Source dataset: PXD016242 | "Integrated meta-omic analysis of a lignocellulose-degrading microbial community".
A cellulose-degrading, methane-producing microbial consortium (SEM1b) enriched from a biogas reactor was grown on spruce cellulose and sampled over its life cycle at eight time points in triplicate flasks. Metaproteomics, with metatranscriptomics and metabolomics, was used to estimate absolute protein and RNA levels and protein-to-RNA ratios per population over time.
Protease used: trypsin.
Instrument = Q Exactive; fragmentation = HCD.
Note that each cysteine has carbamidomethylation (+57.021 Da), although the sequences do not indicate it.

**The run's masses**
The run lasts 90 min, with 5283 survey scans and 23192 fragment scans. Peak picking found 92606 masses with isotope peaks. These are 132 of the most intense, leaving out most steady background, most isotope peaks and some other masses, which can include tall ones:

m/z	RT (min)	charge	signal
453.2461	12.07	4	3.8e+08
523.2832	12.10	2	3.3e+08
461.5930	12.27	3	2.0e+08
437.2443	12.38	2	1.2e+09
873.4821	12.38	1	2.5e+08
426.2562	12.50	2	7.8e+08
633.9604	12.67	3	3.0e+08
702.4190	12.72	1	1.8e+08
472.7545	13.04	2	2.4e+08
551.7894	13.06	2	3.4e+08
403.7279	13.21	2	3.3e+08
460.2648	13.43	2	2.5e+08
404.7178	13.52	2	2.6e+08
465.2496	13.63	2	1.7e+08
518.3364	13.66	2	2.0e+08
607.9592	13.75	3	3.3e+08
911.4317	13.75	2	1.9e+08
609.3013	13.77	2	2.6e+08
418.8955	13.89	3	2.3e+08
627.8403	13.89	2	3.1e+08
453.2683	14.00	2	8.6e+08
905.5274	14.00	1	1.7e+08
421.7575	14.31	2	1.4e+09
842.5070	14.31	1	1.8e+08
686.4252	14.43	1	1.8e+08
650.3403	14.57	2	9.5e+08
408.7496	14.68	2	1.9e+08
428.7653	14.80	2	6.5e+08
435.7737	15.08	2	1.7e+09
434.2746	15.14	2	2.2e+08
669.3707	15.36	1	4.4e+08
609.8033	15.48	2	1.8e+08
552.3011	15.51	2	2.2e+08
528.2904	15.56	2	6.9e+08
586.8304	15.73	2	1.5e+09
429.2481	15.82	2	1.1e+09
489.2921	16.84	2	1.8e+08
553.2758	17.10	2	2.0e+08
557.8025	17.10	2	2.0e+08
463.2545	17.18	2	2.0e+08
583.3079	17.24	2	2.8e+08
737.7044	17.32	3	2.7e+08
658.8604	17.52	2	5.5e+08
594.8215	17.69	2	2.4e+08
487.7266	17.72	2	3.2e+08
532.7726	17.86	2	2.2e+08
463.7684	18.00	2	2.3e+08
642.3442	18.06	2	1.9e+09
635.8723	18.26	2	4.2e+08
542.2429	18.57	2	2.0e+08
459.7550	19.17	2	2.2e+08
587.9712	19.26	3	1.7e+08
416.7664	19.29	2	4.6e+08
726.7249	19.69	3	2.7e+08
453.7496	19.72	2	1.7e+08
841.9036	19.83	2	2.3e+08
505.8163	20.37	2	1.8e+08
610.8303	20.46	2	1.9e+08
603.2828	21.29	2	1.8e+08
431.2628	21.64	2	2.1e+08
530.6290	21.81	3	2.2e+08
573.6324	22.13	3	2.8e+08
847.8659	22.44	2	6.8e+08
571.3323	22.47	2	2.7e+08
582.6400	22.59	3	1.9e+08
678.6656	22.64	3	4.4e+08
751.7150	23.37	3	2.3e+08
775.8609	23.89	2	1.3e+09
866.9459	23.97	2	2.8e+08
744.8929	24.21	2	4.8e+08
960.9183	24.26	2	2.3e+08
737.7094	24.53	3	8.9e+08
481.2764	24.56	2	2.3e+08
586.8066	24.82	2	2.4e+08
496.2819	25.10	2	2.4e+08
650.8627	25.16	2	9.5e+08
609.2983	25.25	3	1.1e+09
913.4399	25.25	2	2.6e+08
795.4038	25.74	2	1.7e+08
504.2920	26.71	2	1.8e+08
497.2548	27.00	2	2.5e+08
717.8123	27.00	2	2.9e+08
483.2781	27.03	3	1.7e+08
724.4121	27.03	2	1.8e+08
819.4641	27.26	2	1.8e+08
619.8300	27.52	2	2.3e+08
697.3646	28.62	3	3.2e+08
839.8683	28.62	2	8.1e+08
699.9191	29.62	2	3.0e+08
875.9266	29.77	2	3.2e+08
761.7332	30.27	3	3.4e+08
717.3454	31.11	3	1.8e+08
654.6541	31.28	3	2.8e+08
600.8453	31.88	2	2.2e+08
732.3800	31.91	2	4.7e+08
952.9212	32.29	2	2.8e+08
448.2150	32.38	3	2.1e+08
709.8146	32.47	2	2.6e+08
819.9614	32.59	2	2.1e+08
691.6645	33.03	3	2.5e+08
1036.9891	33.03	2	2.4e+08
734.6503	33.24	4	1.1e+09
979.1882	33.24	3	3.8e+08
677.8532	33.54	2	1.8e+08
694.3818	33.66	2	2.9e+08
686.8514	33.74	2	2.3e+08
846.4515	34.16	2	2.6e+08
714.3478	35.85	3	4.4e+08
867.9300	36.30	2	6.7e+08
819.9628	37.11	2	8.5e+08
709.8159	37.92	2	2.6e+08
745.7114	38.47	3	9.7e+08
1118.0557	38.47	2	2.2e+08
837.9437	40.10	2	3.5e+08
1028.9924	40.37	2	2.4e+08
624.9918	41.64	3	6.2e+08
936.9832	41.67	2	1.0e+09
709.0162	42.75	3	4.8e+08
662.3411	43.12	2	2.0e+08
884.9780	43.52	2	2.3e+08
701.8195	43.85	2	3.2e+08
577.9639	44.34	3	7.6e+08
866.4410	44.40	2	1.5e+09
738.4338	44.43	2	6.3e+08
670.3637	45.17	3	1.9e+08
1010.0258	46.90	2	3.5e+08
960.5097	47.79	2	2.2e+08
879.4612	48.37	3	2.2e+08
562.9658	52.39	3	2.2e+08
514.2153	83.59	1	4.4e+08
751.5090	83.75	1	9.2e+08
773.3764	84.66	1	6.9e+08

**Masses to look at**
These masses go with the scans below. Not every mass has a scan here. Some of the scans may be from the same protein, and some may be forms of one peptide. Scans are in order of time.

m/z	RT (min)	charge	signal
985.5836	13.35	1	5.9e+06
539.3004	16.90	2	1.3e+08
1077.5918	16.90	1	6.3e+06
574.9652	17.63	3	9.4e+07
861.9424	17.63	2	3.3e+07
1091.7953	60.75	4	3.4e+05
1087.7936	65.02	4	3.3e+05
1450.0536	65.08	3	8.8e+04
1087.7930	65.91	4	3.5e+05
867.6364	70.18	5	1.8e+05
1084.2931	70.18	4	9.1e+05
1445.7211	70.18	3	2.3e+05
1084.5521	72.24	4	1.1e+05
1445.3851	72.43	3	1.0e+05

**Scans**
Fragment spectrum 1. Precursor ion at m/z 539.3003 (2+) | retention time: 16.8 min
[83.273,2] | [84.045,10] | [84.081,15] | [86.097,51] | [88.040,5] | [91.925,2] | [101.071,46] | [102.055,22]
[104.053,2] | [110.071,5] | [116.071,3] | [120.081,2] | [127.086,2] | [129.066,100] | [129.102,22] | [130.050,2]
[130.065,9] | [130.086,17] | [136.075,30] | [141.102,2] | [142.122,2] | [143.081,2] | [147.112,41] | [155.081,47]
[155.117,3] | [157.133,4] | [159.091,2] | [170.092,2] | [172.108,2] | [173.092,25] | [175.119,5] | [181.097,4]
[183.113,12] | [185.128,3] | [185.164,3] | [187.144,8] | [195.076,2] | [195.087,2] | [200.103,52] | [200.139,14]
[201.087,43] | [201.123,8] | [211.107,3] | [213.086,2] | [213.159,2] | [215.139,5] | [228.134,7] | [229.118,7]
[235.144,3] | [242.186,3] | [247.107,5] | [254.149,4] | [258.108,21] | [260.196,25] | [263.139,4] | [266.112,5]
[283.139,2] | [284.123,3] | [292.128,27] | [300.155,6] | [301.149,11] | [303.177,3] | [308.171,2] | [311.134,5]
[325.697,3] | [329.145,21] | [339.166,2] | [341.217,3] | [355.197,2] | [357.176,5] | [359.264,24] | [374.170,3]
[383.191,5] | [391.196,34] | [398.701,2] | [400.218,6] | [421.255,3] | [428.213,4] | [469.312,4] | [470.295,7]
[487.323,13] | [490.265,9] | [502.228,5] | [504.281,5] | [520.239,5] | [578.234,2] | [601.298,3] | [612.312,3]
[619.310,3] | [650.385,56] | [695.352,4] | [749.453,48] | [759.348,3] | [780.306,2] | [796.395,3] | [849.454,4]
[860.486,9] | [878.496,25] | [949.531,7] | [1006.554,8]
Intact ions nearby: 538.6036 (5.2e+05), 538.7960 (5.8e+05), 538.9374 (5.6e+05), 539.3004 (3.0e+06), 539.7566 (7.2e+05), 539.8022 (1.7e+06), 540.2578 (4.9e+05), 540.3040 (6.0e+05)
Peaks accounted for: imm. E-H2O (84.045), imm. K-NH3 (84.081), imm. L/I (86.097), a2 (101.071), imm. E (102.055), b2 (129.066), y1-H2O (129.102), y1-NH3 (130.086), imm. Y (136.075), y1 (147.112), a3 (172.108), int AE-CO (173.092), int VL-CO (185.164), b3 (200.103), int QV-CO (200.139), int AE (201.087), int EV-CO (201.123), int EV-H2O (211.107), int VL (213.159), int QV (228.134), int EV (229.118), int VY-CO (235.144), y2-H2O (242.186), int GAE (258.108), y2 (260.196), int VY (263.139), int YQ (292.128), int AEV (300.155), a4 (301.149), b4-H2O (311.134), y5++ (325.697), b4 (329.145), int QVL (341.217), int GAEV (357.176), y3 (359.264), int VYQ (391.196), a5 (400.218), b5 (428.213), y4-H2O (469.312), y4-NH3 (470.295), y4 (487.323), int VYQV (490.265), int YQVL (504.281), int EVYQ (520.239), y5 (650.385), y6 (749.453), y7-H2O (860.486), y7 (878.496), y8 (949.531), y9 (1006.554)
Candidate sequences:
- AGAEVYQVLK (confidence 99%)

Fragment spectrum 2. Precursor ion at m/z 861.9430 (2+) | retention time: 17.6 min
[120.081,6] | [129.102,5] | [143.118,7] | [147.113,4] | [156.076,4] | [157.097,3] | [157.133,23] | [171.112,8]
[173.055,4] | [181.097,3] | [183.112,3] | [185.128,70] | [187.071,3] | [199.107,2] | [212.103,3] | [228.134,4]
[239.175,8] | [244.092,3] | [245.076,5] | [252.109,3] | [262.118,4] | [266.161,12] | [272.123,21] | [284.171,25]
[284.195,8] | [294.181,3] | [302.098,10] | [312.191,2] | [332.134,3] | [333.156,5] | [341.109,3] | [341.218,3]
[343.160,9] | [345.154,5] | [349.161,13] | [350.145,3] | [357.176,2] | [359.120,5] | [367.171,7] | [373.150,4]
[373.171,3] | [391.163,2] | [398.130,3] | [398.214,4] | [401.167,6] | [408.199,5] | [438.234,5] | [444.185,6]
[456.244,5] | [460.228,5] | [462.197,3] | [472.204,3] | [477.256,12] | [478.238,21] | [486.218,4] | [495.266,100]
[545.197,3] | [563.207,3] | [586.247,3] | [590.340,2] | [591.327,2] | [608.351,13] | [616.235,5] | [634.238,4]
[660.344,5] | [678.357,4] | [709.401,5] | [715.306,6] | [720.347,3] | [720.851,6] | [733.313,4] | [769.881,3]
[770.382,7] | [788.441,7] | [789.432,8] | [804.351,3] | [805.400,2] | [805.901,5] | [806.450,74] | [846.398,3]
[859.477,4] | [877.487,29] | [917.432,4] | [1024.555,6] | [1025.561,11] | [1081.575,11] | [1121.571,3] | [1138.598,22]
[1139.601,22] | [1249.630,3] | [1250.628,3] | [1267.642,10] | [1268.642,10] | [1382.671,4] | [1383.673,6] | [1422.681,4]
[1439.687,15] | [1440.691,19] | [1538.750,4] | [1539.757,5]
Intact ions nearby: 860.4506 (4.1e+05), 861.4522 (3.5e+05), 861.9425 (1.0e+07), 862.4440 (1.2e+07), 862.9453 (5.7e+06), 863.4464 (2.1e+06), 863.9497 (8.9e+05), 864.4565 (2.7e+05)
Peaks accounted for: imm. F (120.081), y1-H2O (129.102), int AV-CO (143.118), y1 (147.113), int VG (157.097), a2 (157.133), int AV (171.112), int GD (173.055), int PT-H2O (181.097), b2 (185.128), int EG (187.071), int PT (199.107), int PN (212.103), int AVG (228.134), int EGG (244.092), int DE (245.076), int NH (252.109), int GGF (262.118), y2-H2O (266.161), int VGD (272.123), y2 (284.171), b3 (284.195), int PTL-H2O (294.181), int GDE (302.098), int PTL (312.191), int GGFA (333.156), b4 (341.218), int AVGD (343.160), int PNH (349.161), int GDEG (359.120), int EGGF (391.163), y3 (398.214), int VGDE (401.167), b5-H2O (438.234), b5 (456.244), y4-H2O (477.256), y4-NH3 (478.238), y4 (495.266), y5-NH3 (591.327), y5 (608.351), int PTLPNH (660.344), y6 (709.401), y14++ (720.347), y14++ 13C (720.851), y15++ (769.881), y7-H2O (788.441), y16++ (805.400), y16++ 13C (805.901), y7 (806.450), b9 (846.398), y8-H2O (859.477), y8 (877.487), b10 (917.432), y9 (1024.555), y10 (1081.575), y11-NH3 (1121.571), y11 (1138.598), y11 13C (1139.601), y12-H2O (1249.630), y12-H2O 13C (1250.628), y12 (1267.642), y12 13C (1268.642), y13 (1382.671), y13 13C (1383.673), b15-NH3 (1422.681), y14 (1439.687), y14 13C (1440.691), y15 (1538.750), y15 13C (1539.757)
Candidate sequences:
- IAVGDEGGFAPTLPNHK (confidence 99%)

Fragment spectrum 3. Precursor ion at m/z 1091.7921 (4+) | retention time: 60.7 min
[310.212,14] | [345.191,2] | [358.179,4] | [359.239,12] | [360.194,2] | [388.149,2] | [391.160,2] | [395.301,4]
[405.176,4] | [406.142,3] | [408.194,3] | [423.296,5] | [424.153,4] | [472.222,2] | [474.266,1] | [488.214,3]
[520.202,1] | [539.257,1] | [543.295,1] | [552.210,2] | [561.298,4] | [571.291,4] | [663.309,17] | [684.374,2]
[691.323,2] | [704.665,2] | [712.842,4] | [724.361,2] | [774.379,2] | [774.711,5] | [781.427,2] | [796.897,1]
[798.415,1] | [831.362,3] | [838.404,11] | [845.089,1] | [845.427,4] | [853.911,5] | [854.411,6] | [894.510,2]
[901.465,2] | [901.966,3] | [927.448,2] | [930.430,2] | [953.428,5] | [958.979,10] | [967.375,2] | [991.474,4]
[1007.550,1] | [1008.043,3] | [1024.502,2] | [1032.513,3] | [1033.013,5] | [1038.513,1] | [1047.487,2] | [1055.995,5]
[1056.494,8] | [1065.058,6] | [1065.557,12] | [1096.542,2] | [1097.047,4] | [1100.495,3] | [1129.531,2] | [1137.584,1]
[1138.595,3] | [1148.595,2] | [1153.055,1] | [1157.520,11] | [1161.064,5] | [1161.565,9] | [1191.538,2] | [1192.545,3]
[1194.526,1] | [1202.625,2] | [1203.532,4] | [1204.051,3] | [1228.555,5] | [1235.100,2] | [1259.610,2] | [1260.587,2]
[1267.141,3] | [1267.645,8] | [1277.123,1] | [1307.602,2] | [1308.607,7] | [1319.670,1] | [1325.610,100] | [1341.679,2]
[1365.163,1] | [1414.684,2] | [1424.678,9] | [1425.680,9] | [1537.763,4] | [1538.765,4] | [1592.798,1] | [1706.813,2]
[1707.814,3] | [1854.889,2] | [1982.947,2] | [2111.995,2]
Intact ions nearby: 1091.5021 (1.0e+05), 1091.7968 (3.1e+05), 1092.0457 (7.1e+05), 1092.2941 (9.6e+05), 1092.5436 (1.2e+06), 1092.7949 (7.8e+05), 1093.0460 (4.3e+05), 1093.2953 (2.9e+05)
Peaks accounted for: b3 (310.212), int PLM[+15.9949] (358.179), y3 (359.239), int M[+15.9949]IV (360.194), int DFQ (391.160), a4 (395.301), int FQE (405.176), int EFM[+15.9949]-H2O (406.142), int FM[+15.9949]I (408.194), b4 (423.296), int EFM[+15.9949] (424.153), int PLM[+15.9949]N (472.222), y4 (474.266), int PAGFD (488.214), int DFQE (520.202), int QEFM[+15.9949] (552.210), y5 (561.298), int PLM[+15.9949]NV (571.291), y12++ (663.309), int PLM[+15.9949]NVI (684.374), y13++ (712.842), y6 (724.361), y7 (838.404), b8 (894.510), y8 (953.428), b20++ (1007.550), b20++ 13C (1008.043), b21++ (1065.058), b21++ 13C (1065.557), y9 (1100.495), b22++ (1138.595), y10 (1157.520), b23++ (1202.625), y11 (1228.555), b24++ (1267.141), b24++ 13C (1267.645), y12-H2O (1307.602), y12 (1325.610), y13 (1424.678), y13 13C (1425.680), y14 (1537.763), y14 13C (1538.765)
Candidate sequences:
- VLPIPLM[+15.9949]NVINGGVHADSGLDFQEFM[+15.9949]IVPAGFDNYSDALR (confidence 99%)

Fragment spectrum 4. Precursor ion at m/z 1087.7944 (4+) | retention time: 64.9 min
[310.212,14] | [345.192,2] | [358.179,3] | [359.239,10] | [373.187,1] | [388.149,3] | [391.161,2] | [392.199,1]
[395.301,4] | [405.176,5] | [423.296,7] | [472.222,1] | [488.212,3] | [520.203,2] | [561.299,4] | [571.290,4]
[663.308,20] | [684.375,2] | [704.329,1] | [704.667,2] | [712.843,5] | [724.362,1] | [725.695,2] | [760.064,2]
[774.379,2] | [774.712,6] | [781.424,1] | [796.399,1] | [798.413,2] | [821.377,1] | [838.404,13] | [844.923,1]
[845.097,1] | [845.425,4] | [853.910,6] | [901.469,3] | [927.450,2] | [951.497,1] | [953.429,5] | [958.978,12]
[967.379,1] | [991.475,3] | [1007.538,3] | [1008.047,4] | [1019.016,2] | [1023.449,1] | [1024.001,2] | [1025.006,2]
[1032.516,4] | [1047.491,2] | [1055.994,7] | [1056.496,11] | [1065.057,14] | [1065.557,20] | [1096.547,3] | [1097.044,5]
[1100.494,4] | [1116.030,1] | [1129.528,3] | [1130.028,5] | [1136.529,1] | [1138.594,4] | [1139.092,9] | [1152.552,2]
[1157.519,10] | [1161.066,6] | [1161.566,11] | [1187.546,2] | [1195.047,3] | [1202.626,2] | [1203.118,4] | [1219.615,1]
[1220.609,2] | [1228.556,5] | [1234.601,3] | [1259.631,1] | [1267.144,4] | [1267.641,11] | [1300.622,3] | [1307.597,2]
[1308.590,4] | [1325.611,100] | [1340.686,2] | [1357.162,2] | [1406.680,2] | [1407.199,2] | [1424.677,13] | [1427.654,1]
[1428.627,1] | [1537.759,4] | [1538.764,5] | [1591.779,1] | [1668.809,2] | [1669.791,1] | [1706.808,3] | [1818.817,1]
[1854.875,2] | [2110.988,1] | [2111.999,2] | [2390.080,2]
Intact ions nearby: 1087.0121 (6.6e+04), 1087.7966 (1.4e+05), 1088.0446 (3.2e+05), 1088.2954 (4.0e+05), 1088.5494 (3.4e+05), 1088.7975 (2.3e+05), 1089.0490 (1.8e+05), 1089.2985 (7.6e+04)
Relative to scan 3, the neutral mass is about 15.99 Da lighter. The peaks in common include that scan's y9, y10, y11, y12, y12++, y13, y13++ and y14.
Peaks accounted for: b3 (310.212), int PLM[+15.9949] (358.179), y3 (359.239), int PAGF (373.187), int DFQ (391.161), int FMI (392.199), a4 (395.301), int FQE (405.176), b4 (423.296), int PLM[+15.9949]N (472.222), int PAGFD (488.212), int DFQE (520.203), y5 (561.299), int PLM[+15.9949]NV (571.290), y12++ (663.308), int PLM[+15.9949]NVI (684.375), y13-NH3++ (704.329), y13++ (712.843), y6 (724.362), y7-NH3 (821.377), y7 (838.404), y8 (953.429), b20++ (1007.538), b20++ 13C (1008.047), b21++ (1065.057), b21++ 13C (1065.557), y9 (1100.494), b22++ (1138.594), b22++ 13C (1139.092), y10 (1157.519), b23++ (1202.626), b23++ 13C (1203.118), y11 (1228.556), b24++ (1267.144), b24++ 13C (1267.641), y12-H2O (1307.597), y12-NH3 (1308.590), y12 (1325.611), y13-H2O (1406.680), y13 (1424.677), y14 (1537.759), y14 13C (1538.764), y15 (1668.809)
Candidate sequences:
- VLPIPLM[+15.9949]NVINGGVHADSGLDFQEFMIVPAGFDNYSDALR (confidence 90%)

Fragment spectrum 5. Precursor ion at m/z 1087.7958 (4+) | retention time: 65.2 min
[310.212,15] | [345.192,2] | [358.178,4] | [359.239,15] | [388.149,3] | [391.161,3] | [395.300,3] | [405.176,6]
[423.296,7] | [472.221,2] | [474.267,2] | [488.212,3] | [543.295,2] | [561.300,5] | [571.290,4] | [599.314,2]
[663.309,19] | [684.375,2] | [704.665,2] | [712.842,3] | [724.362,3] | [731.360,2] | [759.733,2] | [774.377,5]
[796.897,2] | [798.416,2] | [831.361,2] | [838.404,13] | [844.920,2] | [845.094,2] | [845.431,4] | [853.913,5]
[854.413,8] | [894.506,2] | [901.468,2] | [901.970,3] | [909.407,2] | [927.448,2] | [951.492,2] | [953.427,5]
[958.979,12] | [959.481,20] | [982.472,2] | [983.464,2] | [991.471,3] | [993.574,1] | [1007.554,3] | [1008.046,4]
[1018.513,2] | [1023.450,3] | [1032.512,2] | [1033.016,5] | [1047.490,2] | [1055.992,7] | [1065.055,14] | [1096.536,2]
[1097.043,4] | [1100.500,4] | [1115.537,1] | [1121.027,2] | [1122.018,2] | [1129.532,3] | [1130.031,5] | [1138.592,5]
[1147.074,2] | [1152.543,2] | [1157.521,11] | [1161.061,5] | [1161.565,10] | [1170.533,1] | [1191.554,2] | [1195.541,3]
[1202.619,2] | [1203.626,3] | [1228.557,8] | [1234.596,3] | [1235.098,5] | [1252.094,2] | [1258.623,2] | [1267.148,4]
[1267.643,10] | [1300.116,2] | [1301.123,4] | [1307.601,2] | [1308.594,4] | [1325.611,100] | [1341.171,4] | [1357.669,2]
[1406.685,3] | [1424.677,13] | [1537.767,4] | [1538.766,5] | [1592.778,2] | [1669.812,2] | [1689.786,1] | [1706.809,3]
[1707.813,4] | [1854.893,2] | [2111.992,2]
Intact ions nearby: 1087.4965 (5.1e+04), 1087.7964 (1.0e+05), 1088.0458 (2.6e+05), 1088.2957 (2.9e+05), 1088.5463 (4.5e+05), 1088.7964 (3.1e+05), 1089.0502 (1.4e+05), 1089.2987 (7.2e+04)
The same precursor as scan 4 and at about the same time. Shared peaks include scan 4's y9, y10, y11, y12, y12++, y13, y13++ and y14.
Peaks accounted for: b3 (310.212), int PLM[+15.9949] (358.178), y3 (359.239), int DFQ (391.161), a4 (395.300), int FQE (405.176), b4 (423.296), int PLM[+15.9949]N (472.221), y4 (474.267), int PAGFD (488.212), y5 (561.300), int PLM[+15.9949]NV (571.290), y12++ (663.309), int PLM[+15.9949]NVI (684.375), y13++ (712.842), y6 (724.362), y7 (838.404), b8 (894.506), y8 (953.427), b9 (993.574), b21++ (1065.055), y9 (1100.500), b22++ (1138.592), y10 (1157.521), b23++ (1202.619), y11 (1228.557), b24-NH3++ (1258.623), b24++ (1267.148), b24++ 13C (1267.643), y12-H2O (1307.601), y12-NH3 (1308.594), y12 (1325.611), y13 (1424.677), y14 (1537.767), y14 13C (1538.766)
Candidate sequences:
- VLPIPLM[+15.9949]NVINGGVHADSGLDFQEFMIVPAGFDNYSDALR (confidence 99%)

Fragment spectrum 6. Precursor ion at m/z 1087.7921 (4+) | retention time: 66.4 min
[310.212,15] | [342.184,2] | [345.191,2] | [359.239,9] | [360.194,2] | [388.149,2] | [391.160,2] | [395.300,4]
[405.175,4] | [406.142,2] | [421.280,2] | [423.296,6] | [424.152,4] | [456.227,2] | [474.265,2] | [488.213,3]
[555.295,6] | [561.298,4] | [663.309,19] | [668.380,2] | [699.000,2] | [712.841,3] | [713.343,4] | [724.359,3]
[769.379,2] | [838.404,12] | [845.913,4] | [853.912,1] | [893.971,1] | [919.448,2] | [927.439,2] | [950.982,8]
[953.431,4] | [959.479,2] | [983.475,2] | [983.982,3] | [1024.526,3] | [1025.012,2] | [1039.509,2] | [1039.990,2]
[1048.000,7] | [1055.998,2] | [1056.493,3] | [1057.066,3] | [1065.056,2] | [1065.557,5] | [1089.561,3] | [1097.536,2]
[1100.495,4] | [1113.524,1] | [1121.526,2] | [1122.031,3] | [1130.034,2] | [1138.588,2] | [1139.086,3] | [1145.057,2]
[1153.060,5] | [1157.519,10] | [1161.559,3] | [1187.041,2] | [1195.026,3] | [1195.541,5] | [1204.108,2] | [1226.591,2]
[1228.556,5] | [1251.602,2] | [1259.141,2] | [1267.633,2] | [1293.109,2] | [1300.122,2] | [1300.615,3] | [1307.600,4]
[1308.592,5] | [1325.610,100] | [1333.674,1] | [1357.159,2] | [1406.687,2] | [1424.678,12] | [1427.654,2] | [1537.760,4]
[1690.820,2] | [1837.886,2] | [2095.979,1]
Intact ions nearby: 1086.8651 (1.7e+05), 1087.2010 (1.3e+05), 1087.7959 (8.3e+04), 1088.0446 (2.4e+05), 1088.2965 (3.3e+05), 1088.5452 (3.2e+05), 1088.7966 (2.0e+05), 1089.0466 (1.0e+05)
Same precursor as scan 4, but 2 min later. The peaks in common include that scan's y9, y10, y11, y12, y12++, y13, y13++ and y14.
Peaks accounted for: b3 (310.212), y3 (359.239), int DFQ (391.160), a4 (395.300), int FQE (405.175), int LPIP (421.280), b4 (423.296), y4 (474.265), int PAGFD (488.213), y5 (561.298), y12++ (663.309), y13++ (712.841), y13++ 13C (713.343), y6 (724.359), y14++ (769.379), y7 (838.404), y8 (953.431), b21++ (1065.056), y9 (1100.495), b22++ (1138.588), b22++ 13C (1139.086), y10 (1157.519), y11 (1228.556), y12-H2O (1307.600), y12-NH3 (1308.592), y12 (1325.610), y13 (1424.678), y14 (1537.760)
Candidate sequences:
- VLPIPLM[+15.9949]NVINGGVHADSGLDFQEFMIVPAGFDNYSDALR (confidence 70%)
- VLPIPLMNVINGGVHADSGLDFQEFM[+15.9949]IVPAGFDNYSDALR (confidence 20%)
Too few site-determining ions to place the modification firmly.

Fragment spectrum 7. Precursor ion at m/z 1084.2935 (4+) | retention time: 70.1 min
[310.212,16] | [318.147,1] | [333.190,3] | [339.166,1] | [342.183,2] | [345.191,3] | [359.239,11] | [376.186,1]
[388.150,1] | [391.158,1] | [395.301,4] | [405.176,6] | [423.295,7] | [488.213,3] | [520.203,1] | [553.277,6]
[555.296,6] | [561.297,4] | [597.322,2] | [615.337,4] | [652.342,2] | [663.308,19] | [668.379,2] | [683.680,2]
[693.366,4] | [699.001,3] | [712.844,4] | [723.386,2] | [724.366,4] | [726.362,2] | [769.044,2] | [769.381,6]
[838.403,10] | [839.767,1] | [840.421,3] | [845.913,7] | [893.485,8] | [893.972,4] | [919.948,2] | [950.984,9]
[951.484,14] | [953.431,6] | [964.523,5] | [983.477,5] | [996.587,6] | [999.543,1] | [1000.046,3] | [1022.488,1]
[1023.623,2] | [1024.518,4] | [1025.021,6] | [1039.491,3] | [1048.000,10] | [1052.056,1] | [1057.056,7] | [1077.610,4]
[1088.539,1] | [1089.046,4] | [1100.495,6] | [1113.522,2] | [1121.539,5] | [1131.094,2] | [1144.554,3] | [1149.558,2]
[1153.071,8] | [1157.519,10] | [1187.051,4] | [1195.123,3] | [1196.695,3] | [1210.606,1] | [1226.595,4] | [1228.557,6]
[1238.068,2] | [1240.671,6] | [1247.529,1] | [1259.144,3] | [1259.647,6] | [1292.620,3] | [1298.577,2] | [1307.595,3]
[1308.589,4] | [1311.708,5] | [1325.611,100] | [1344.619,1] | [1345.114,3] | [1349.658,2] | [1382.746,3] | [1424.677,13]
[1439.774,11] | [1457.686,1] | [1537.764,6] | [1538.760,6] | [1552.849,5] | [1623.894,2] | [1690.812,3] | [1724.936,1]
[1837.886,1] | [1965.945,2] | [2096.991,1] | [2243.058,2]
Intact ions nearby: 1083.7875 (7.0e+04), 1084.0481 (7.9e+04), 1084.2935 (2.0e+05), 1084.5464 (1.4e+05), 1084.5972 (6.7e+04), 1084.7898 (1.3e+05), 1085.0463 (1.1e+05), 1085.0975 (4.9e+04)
Peaks accounted for: b3 (310.212), int PLM (342.183), y3 (359.239), int LDF (376.186), int DFQ (391.158), a4 (395.301), int FQE (405.176), b4 (423.295), int PAGFD (488.213), int DFQE (520.203), int PLMNV (555.296), y5 (561.297), y12++ (663.308), int PLMNVI (668.379), y13++ (712.844), y6 (724.366), y14++ (769.381), y7 (838.403), y8 (953.431), b20++ (999.543), b20++ 13C (1000.046), b21++ (1057.056), y9 (1100.495), y10 (1157.519), y11 (1228.557), b24++ (1259.144), b24++ 13C (1259.647), y12-H2O (1307.595), y12-NH3 (1308.589), y12 (1325.611), y24-H2O++ (1345.114), y13 (1424.677), y14 (1537.764), y14 13C (1538.760)
Candidate sequences:
- VLPIPLMNVINGGVHADSGLDFQEFMIVPAGFDNYSDALR isolated at M+2 (confidence 85%)

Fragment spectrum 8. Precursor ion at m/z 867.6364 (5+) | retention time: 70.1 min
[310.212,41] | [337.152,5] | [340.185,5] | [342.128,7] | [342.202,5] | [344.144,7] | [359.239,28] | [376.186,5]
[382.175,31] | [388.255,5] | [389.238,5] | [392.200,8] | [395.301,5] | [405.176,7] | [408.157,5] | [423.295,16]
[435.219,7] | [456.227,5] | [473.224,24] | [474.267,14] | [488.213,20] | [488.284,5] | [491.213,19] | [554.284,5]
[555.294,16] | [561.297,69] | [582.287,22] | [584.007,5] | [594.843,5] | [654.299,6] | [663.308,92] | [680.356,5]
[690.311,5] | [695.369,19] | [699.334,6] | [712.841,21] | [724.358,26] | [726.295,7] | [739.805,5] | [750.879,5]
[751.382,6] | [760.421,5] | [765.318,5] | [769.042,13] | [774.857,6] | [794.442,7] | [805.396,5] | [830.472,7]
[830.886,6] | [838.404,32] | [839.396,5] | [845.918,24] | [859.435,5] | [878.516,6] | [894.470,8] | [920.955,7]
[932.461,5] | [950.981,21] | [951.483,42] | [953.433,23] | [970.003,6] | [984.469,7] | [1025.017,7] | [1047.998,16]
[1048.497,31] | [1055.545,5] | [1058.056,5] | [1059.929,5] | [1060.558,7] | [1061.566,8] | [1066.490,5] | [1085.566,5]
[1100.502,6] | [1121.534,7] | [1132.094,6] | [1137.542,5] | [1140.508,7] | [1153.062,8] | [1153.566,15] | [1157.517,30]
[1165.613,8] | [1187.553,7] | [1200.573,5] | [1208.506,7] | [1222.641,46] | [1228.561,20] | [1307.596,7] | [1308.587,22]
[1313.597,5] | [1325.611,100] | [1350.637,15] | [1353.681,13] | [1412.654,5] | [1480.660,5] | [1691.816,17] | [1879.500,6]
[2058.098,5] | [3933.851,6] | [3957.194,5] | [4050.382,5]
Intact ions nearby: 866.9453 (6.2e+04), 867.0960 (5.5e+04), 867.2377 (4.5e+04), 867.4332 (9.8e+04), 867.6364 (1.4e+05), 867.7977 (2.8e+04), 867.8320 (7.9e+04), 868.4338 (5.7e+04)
Peaks accounted for: b3 (310.212), y3 (359.239), int LDF (376.186), int FMI (392.200), a4 (395.301), int FQE (405.176), int EFM (408.157), b4 (423.295), int PLMN (456.227), y4 (474.267), int PAGFD (488.213), int PLMNV (555.294), y5 (561.297), y12-H2O++ (654.299), y12++ (663.308), y13++ (712.841), y6 (724.358), y37^5 (805.396), y7 (838.404), b8 (878.516), y8 (953.433), y9 (1100.502), y10 (1157.517), y11 (1228.561), y12-H2O (1307.596), y12-NH3 (1308.587), y12 (1325.611)
Candidate sequences:
- VLPIPLMNVINGGVHADSGLDFQEFMIVPAGFDNYSDALR isolated at M+2 (confidence 55%)
- VLPIPLMNVIN[+0.9840]GGVHADSGLDFQEFMIVPAGFDNYSDALR isolated at M+1 (confidence 30%)
Deamidation and a 13C precursor both add about 1 Da.

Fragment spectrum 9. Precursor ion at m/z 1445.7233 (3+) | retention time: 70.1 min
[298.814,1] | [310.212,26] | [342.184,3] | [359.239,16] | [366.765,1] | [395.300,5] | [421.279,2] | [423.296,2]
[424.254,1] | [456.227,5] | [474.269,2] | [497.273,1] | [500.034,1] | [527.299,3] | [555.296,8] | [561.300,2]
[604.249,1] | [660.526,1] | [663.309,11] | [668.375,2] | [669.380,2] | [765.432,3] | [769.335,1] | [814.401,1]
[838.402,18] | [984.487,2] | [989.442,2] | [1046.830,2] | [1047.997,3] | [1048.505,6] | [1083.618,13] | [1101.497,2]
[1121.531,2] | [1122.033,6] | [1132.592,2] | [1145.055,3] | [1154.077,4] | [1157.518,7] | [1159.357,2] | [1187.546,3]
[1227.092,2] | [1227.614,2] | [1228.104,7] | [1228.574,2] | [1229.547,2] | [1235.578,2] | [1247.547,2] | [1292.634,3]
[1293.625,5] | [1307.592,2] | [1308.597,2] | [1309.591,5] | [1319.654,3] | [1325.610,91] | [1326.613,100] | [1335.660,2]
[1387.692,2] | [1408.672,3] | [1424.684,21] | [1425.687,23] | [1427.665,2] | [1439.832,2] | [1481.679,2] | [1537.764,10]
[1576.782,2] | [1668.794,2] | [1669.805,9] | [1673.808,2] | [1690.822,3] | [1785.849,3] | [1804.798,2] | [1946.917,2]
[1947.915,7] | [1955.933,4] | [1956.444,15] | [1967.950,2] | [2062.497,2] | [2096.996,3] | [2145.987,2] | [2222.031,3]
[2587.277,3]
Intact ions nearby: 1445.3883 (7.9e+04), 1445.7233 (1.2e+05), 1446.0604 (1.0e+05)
Peaks accounted for: b3 (310.212), int PLM (342.184), y3 (359.239), a4 (395.300), int LPIP (421.279), b4 (423.296), int PLMN (456.227), y4 (474.269), int PLMNV (555.296), y5 (561.300), y12++ (663.309), int PLMNVI (668.375), int PLMNVI 13C (669.380), y7 (838.402), y10 (1157.518), y11 (1228.574), y12-H2O (1307.592), y12-NH3 (1308.597), y12-NH3 13C (1309.591), y12 (1325.610), y12 13C (1326.613), y13 (1424.684), y13 13C (1425.687), y14 (1537.764), y15 (1668.794), y15 13C (1669.805), y36-H2O++ (1946.917), y36++ (1955.933), y36++ 13C (1956.444)
Candidate sequences:
- VLPIPLMNVIN[+0.9840]GGVHADSGLDFQEFMIVPAGFDNYSDALR isolated at M+2 (confidence 55%)
- VLPIPLMN[+0.9840]VINGGVHADSGLDFQEFMIVPAGFDNYSDALR isolated at M+2 (confidence 15%)
- VLPIPLMNVINGGVHADSGLDFQEFMIVPAGFDNYSDALR isolated at M+3 (confidence 15%)
Deamidation and a 13C precursor both add about 1 Da.

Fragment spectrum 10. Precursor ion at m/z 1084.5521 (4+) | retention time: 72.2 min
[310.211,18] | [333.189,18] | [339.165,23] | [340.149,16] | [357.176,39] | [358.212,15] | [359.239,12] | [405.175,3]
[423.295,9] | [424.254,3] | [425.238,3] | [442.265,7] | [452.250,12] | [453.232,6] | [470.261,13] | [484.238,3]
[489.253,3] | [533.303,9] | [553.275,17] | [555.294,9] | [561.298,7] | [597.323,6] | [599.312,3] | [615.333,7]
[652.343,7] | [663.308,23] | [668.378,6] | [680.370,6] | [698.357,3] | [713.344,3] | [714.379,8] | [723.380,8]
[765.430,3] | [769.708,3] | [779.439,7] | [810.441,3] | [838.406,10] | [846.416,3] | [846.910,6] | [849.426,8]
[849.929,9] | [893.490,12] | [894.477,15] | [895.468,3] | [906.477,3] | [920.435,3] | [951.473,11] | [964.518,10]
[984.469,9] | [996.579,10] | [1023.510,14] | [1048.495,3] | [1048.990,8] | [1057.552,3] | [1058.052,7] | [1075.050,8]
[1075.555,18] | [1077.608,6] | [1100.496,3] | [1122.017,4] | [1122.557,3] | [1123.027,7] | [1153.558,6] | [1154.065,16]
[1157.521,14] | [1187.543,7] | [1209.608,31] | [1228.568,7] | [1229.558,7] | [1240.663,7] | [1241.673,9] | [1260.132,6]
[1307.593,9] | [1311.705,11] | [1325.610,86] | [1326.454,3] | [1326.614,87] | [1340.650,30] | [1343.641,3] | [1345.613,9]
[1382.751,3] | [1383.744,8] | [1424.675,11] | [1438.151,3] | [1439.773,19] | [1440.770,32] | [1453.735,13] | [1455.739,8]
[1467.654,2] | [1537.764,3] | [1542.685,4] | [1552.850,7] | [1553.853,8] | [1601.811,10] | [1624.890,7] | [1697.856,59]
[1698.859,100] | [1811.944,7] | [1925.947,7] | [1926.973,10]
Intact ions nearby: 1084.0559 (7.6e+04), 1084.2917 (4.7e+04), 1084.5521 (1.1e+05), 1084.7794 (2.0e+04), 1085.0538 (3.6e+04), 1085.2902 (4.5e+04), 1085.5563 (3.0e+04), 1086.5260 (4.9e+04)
Peaks accounted for: b3 (310.211), y3 (359.239), b4 (423.295), y5 (561.298), y12++ (663.308), y7 (838.406), b18-NH3++ (906.477), b21++ (1057.552), b21++ 13C (1058.052), y9 (1100.496), b22-NH3++ (1122.557), y10 (1157.521), y11 (1228.568), y12-H2O (1307.593), y12 (1325.610), y12 13C (1326.614), y24-NH3++ (1345.613), y13 (1424.675), y14 (1537.764), b18-NH3 (1811.944)
Candidate sequences:
- VLPIPLMNVIN[+0.9840]GGVHADSGLDFQEFMIVPAGFDNYSDALR isolated at M+2 (confidence 45%)
- VLPIPLMNVINGGVHADSGLDFQEFMIVPAGFDNYSDALR isolated at M+3 (confidence 30%)
- VLPIPLMN[+0.9840]VINGGVHADSGLDFQEFMIVPAGFDNYSDALR isolated at M+2 (confidence 10%)
Deamidation and a 13C precursor both add about 1 Da.

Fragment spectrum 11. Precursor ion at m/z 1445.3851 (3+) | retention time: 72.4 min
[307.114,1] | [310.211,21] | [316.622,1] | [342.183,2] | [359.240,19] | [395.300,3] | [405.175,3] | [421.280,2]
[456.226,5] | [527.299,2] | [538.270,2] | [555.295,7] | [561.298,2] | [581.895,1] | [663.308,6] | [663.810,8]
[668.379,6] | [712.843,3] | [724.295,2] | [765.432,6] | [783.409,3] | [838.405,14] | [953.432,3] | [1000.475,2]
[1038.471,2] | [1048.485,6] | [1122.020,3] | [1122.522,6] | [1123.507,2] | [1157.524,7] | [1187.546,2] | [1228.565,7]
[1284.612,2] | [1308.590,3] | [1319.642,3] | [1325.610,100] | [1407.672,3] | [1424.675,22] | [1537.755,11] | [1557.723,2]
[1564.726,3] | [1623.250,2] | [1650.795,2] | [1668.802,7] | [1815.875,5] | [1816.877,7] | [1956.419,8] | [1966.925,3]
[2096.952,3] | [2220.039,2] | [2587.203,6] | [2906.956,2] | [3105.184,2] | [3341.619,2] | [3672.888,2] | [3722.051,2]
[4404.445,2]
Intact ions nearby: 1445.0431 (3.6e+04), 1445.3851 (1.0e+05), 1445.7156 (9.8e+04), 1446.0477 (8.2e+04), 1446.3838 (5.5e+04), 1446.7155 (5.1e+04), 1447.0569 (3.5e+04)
Peaks accounted for: b3 (310.211), int PLM (342.183), y3 (359.240), int FQE (405.175), int LPIP (421.280), int PLMN (456.226), int PLMNV (555.295), y5 (561.298), y12++ (663.308), y12++ 13C (663.810), int PLMNVI (668.379), y13++ (712.843), y7 (838.405), y8 (953.432), y10 (1157.524), y11 (1228.565), y12-NH3 (1308.590), y12 (1325.610), y13 (1424.675), y14 (1537.755), y29++ (1564.726), y15-H2O (1650.795), y15 (1668.802), y16 (1815.875), y16 13C (1816.877), y19 (2220.039)
Candidate sequences:
- VLPIPLMNVIN[+0.9840]GGVHADSGLDFQEFMIVPAGFDNYSDALR isolated at M+1 (confidence 60%)
- VLPIPLMNVINGGVHADSGLDFQEFMIVPAGFDNYSDALR isolated at M+2 (confidence 15%)
- VLPIPLMN[+0.9840]VINGGVHADSGLDFQEFMIVPAGFDNYSDALR isolated at M+1 (confidence 10%)
Deamidation and a 13C precursor both add about 1 Da.

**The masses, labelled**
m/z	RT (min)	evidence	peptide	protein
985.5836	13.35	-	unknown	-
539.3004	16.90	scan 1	AGAEVYQVLK	eno
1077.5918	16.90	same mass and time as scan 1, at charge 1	AGAEVYQVLK	eno
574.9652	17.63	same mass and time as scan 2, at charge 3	IAVGDEGGFAPTLPNHK	eno
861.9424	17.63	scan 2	IAVGDEGGFAPTLPNHK	eno
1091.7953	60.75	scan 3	VLPIPLM[+15.9949]NVINGGVHADSGLDFQEFM[+15.9949]IVPAGFDNYSDALR	eno
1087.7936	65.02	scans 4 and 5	VLPIPLM[+15.9949]NVINGGVHADSGLDFQEFMIVPAGFDNYSDALR	eno
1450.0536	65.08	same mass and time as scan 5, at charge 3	VLPIPLM[+15.9949]NVINGGVHADSGLDFQEFMIVPAGFDNYSDALR	eno
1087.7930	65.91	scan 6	VLPIPLM[+15.9949]NVINGGVHADSGLDFQEFMIVPAGFDNYSDALR (site uncertain)	eno
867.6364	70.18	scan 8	VLPIPLMNVINGGVHADSGLDFQEFMIVPAGFDNYSDALR isolated at M+2 (uncertain)	eno
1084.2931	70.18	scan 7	VLPIPLMNVINGGVHADSGLDFQEFMIVPAGFDNYSDALR isolated at M+2	eno
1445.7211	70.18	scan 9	VLPIPLMNVIN[+0.9840]GGVHADSGLDFQEFMIVPAGFDNYSDALR isolated at M+2 (uncertain)	eno
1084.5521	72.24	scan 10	VLPIPLMNVIN[+0.9840]GGVHADSGLDFQEFMIVPAGFDNYSDALR isolated at M+2 (uncertain)	eno
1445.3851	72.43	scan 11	VLPIPLMNVIN[+0.9840]GGVHADSGLDFQEFMIVPAGFDNYSDALR isolated at M+1 (uncertain)	eno

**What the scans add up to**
- Scans 1, 2, 3, 4, 5, 6, 7, 8, 9, 10 and 11: 3 peptides of Enolase (eno, B5Y9E0, Coprothermobacter proteolyticus). These scans cover residues 145-194 and 204-220 of its 432 residues.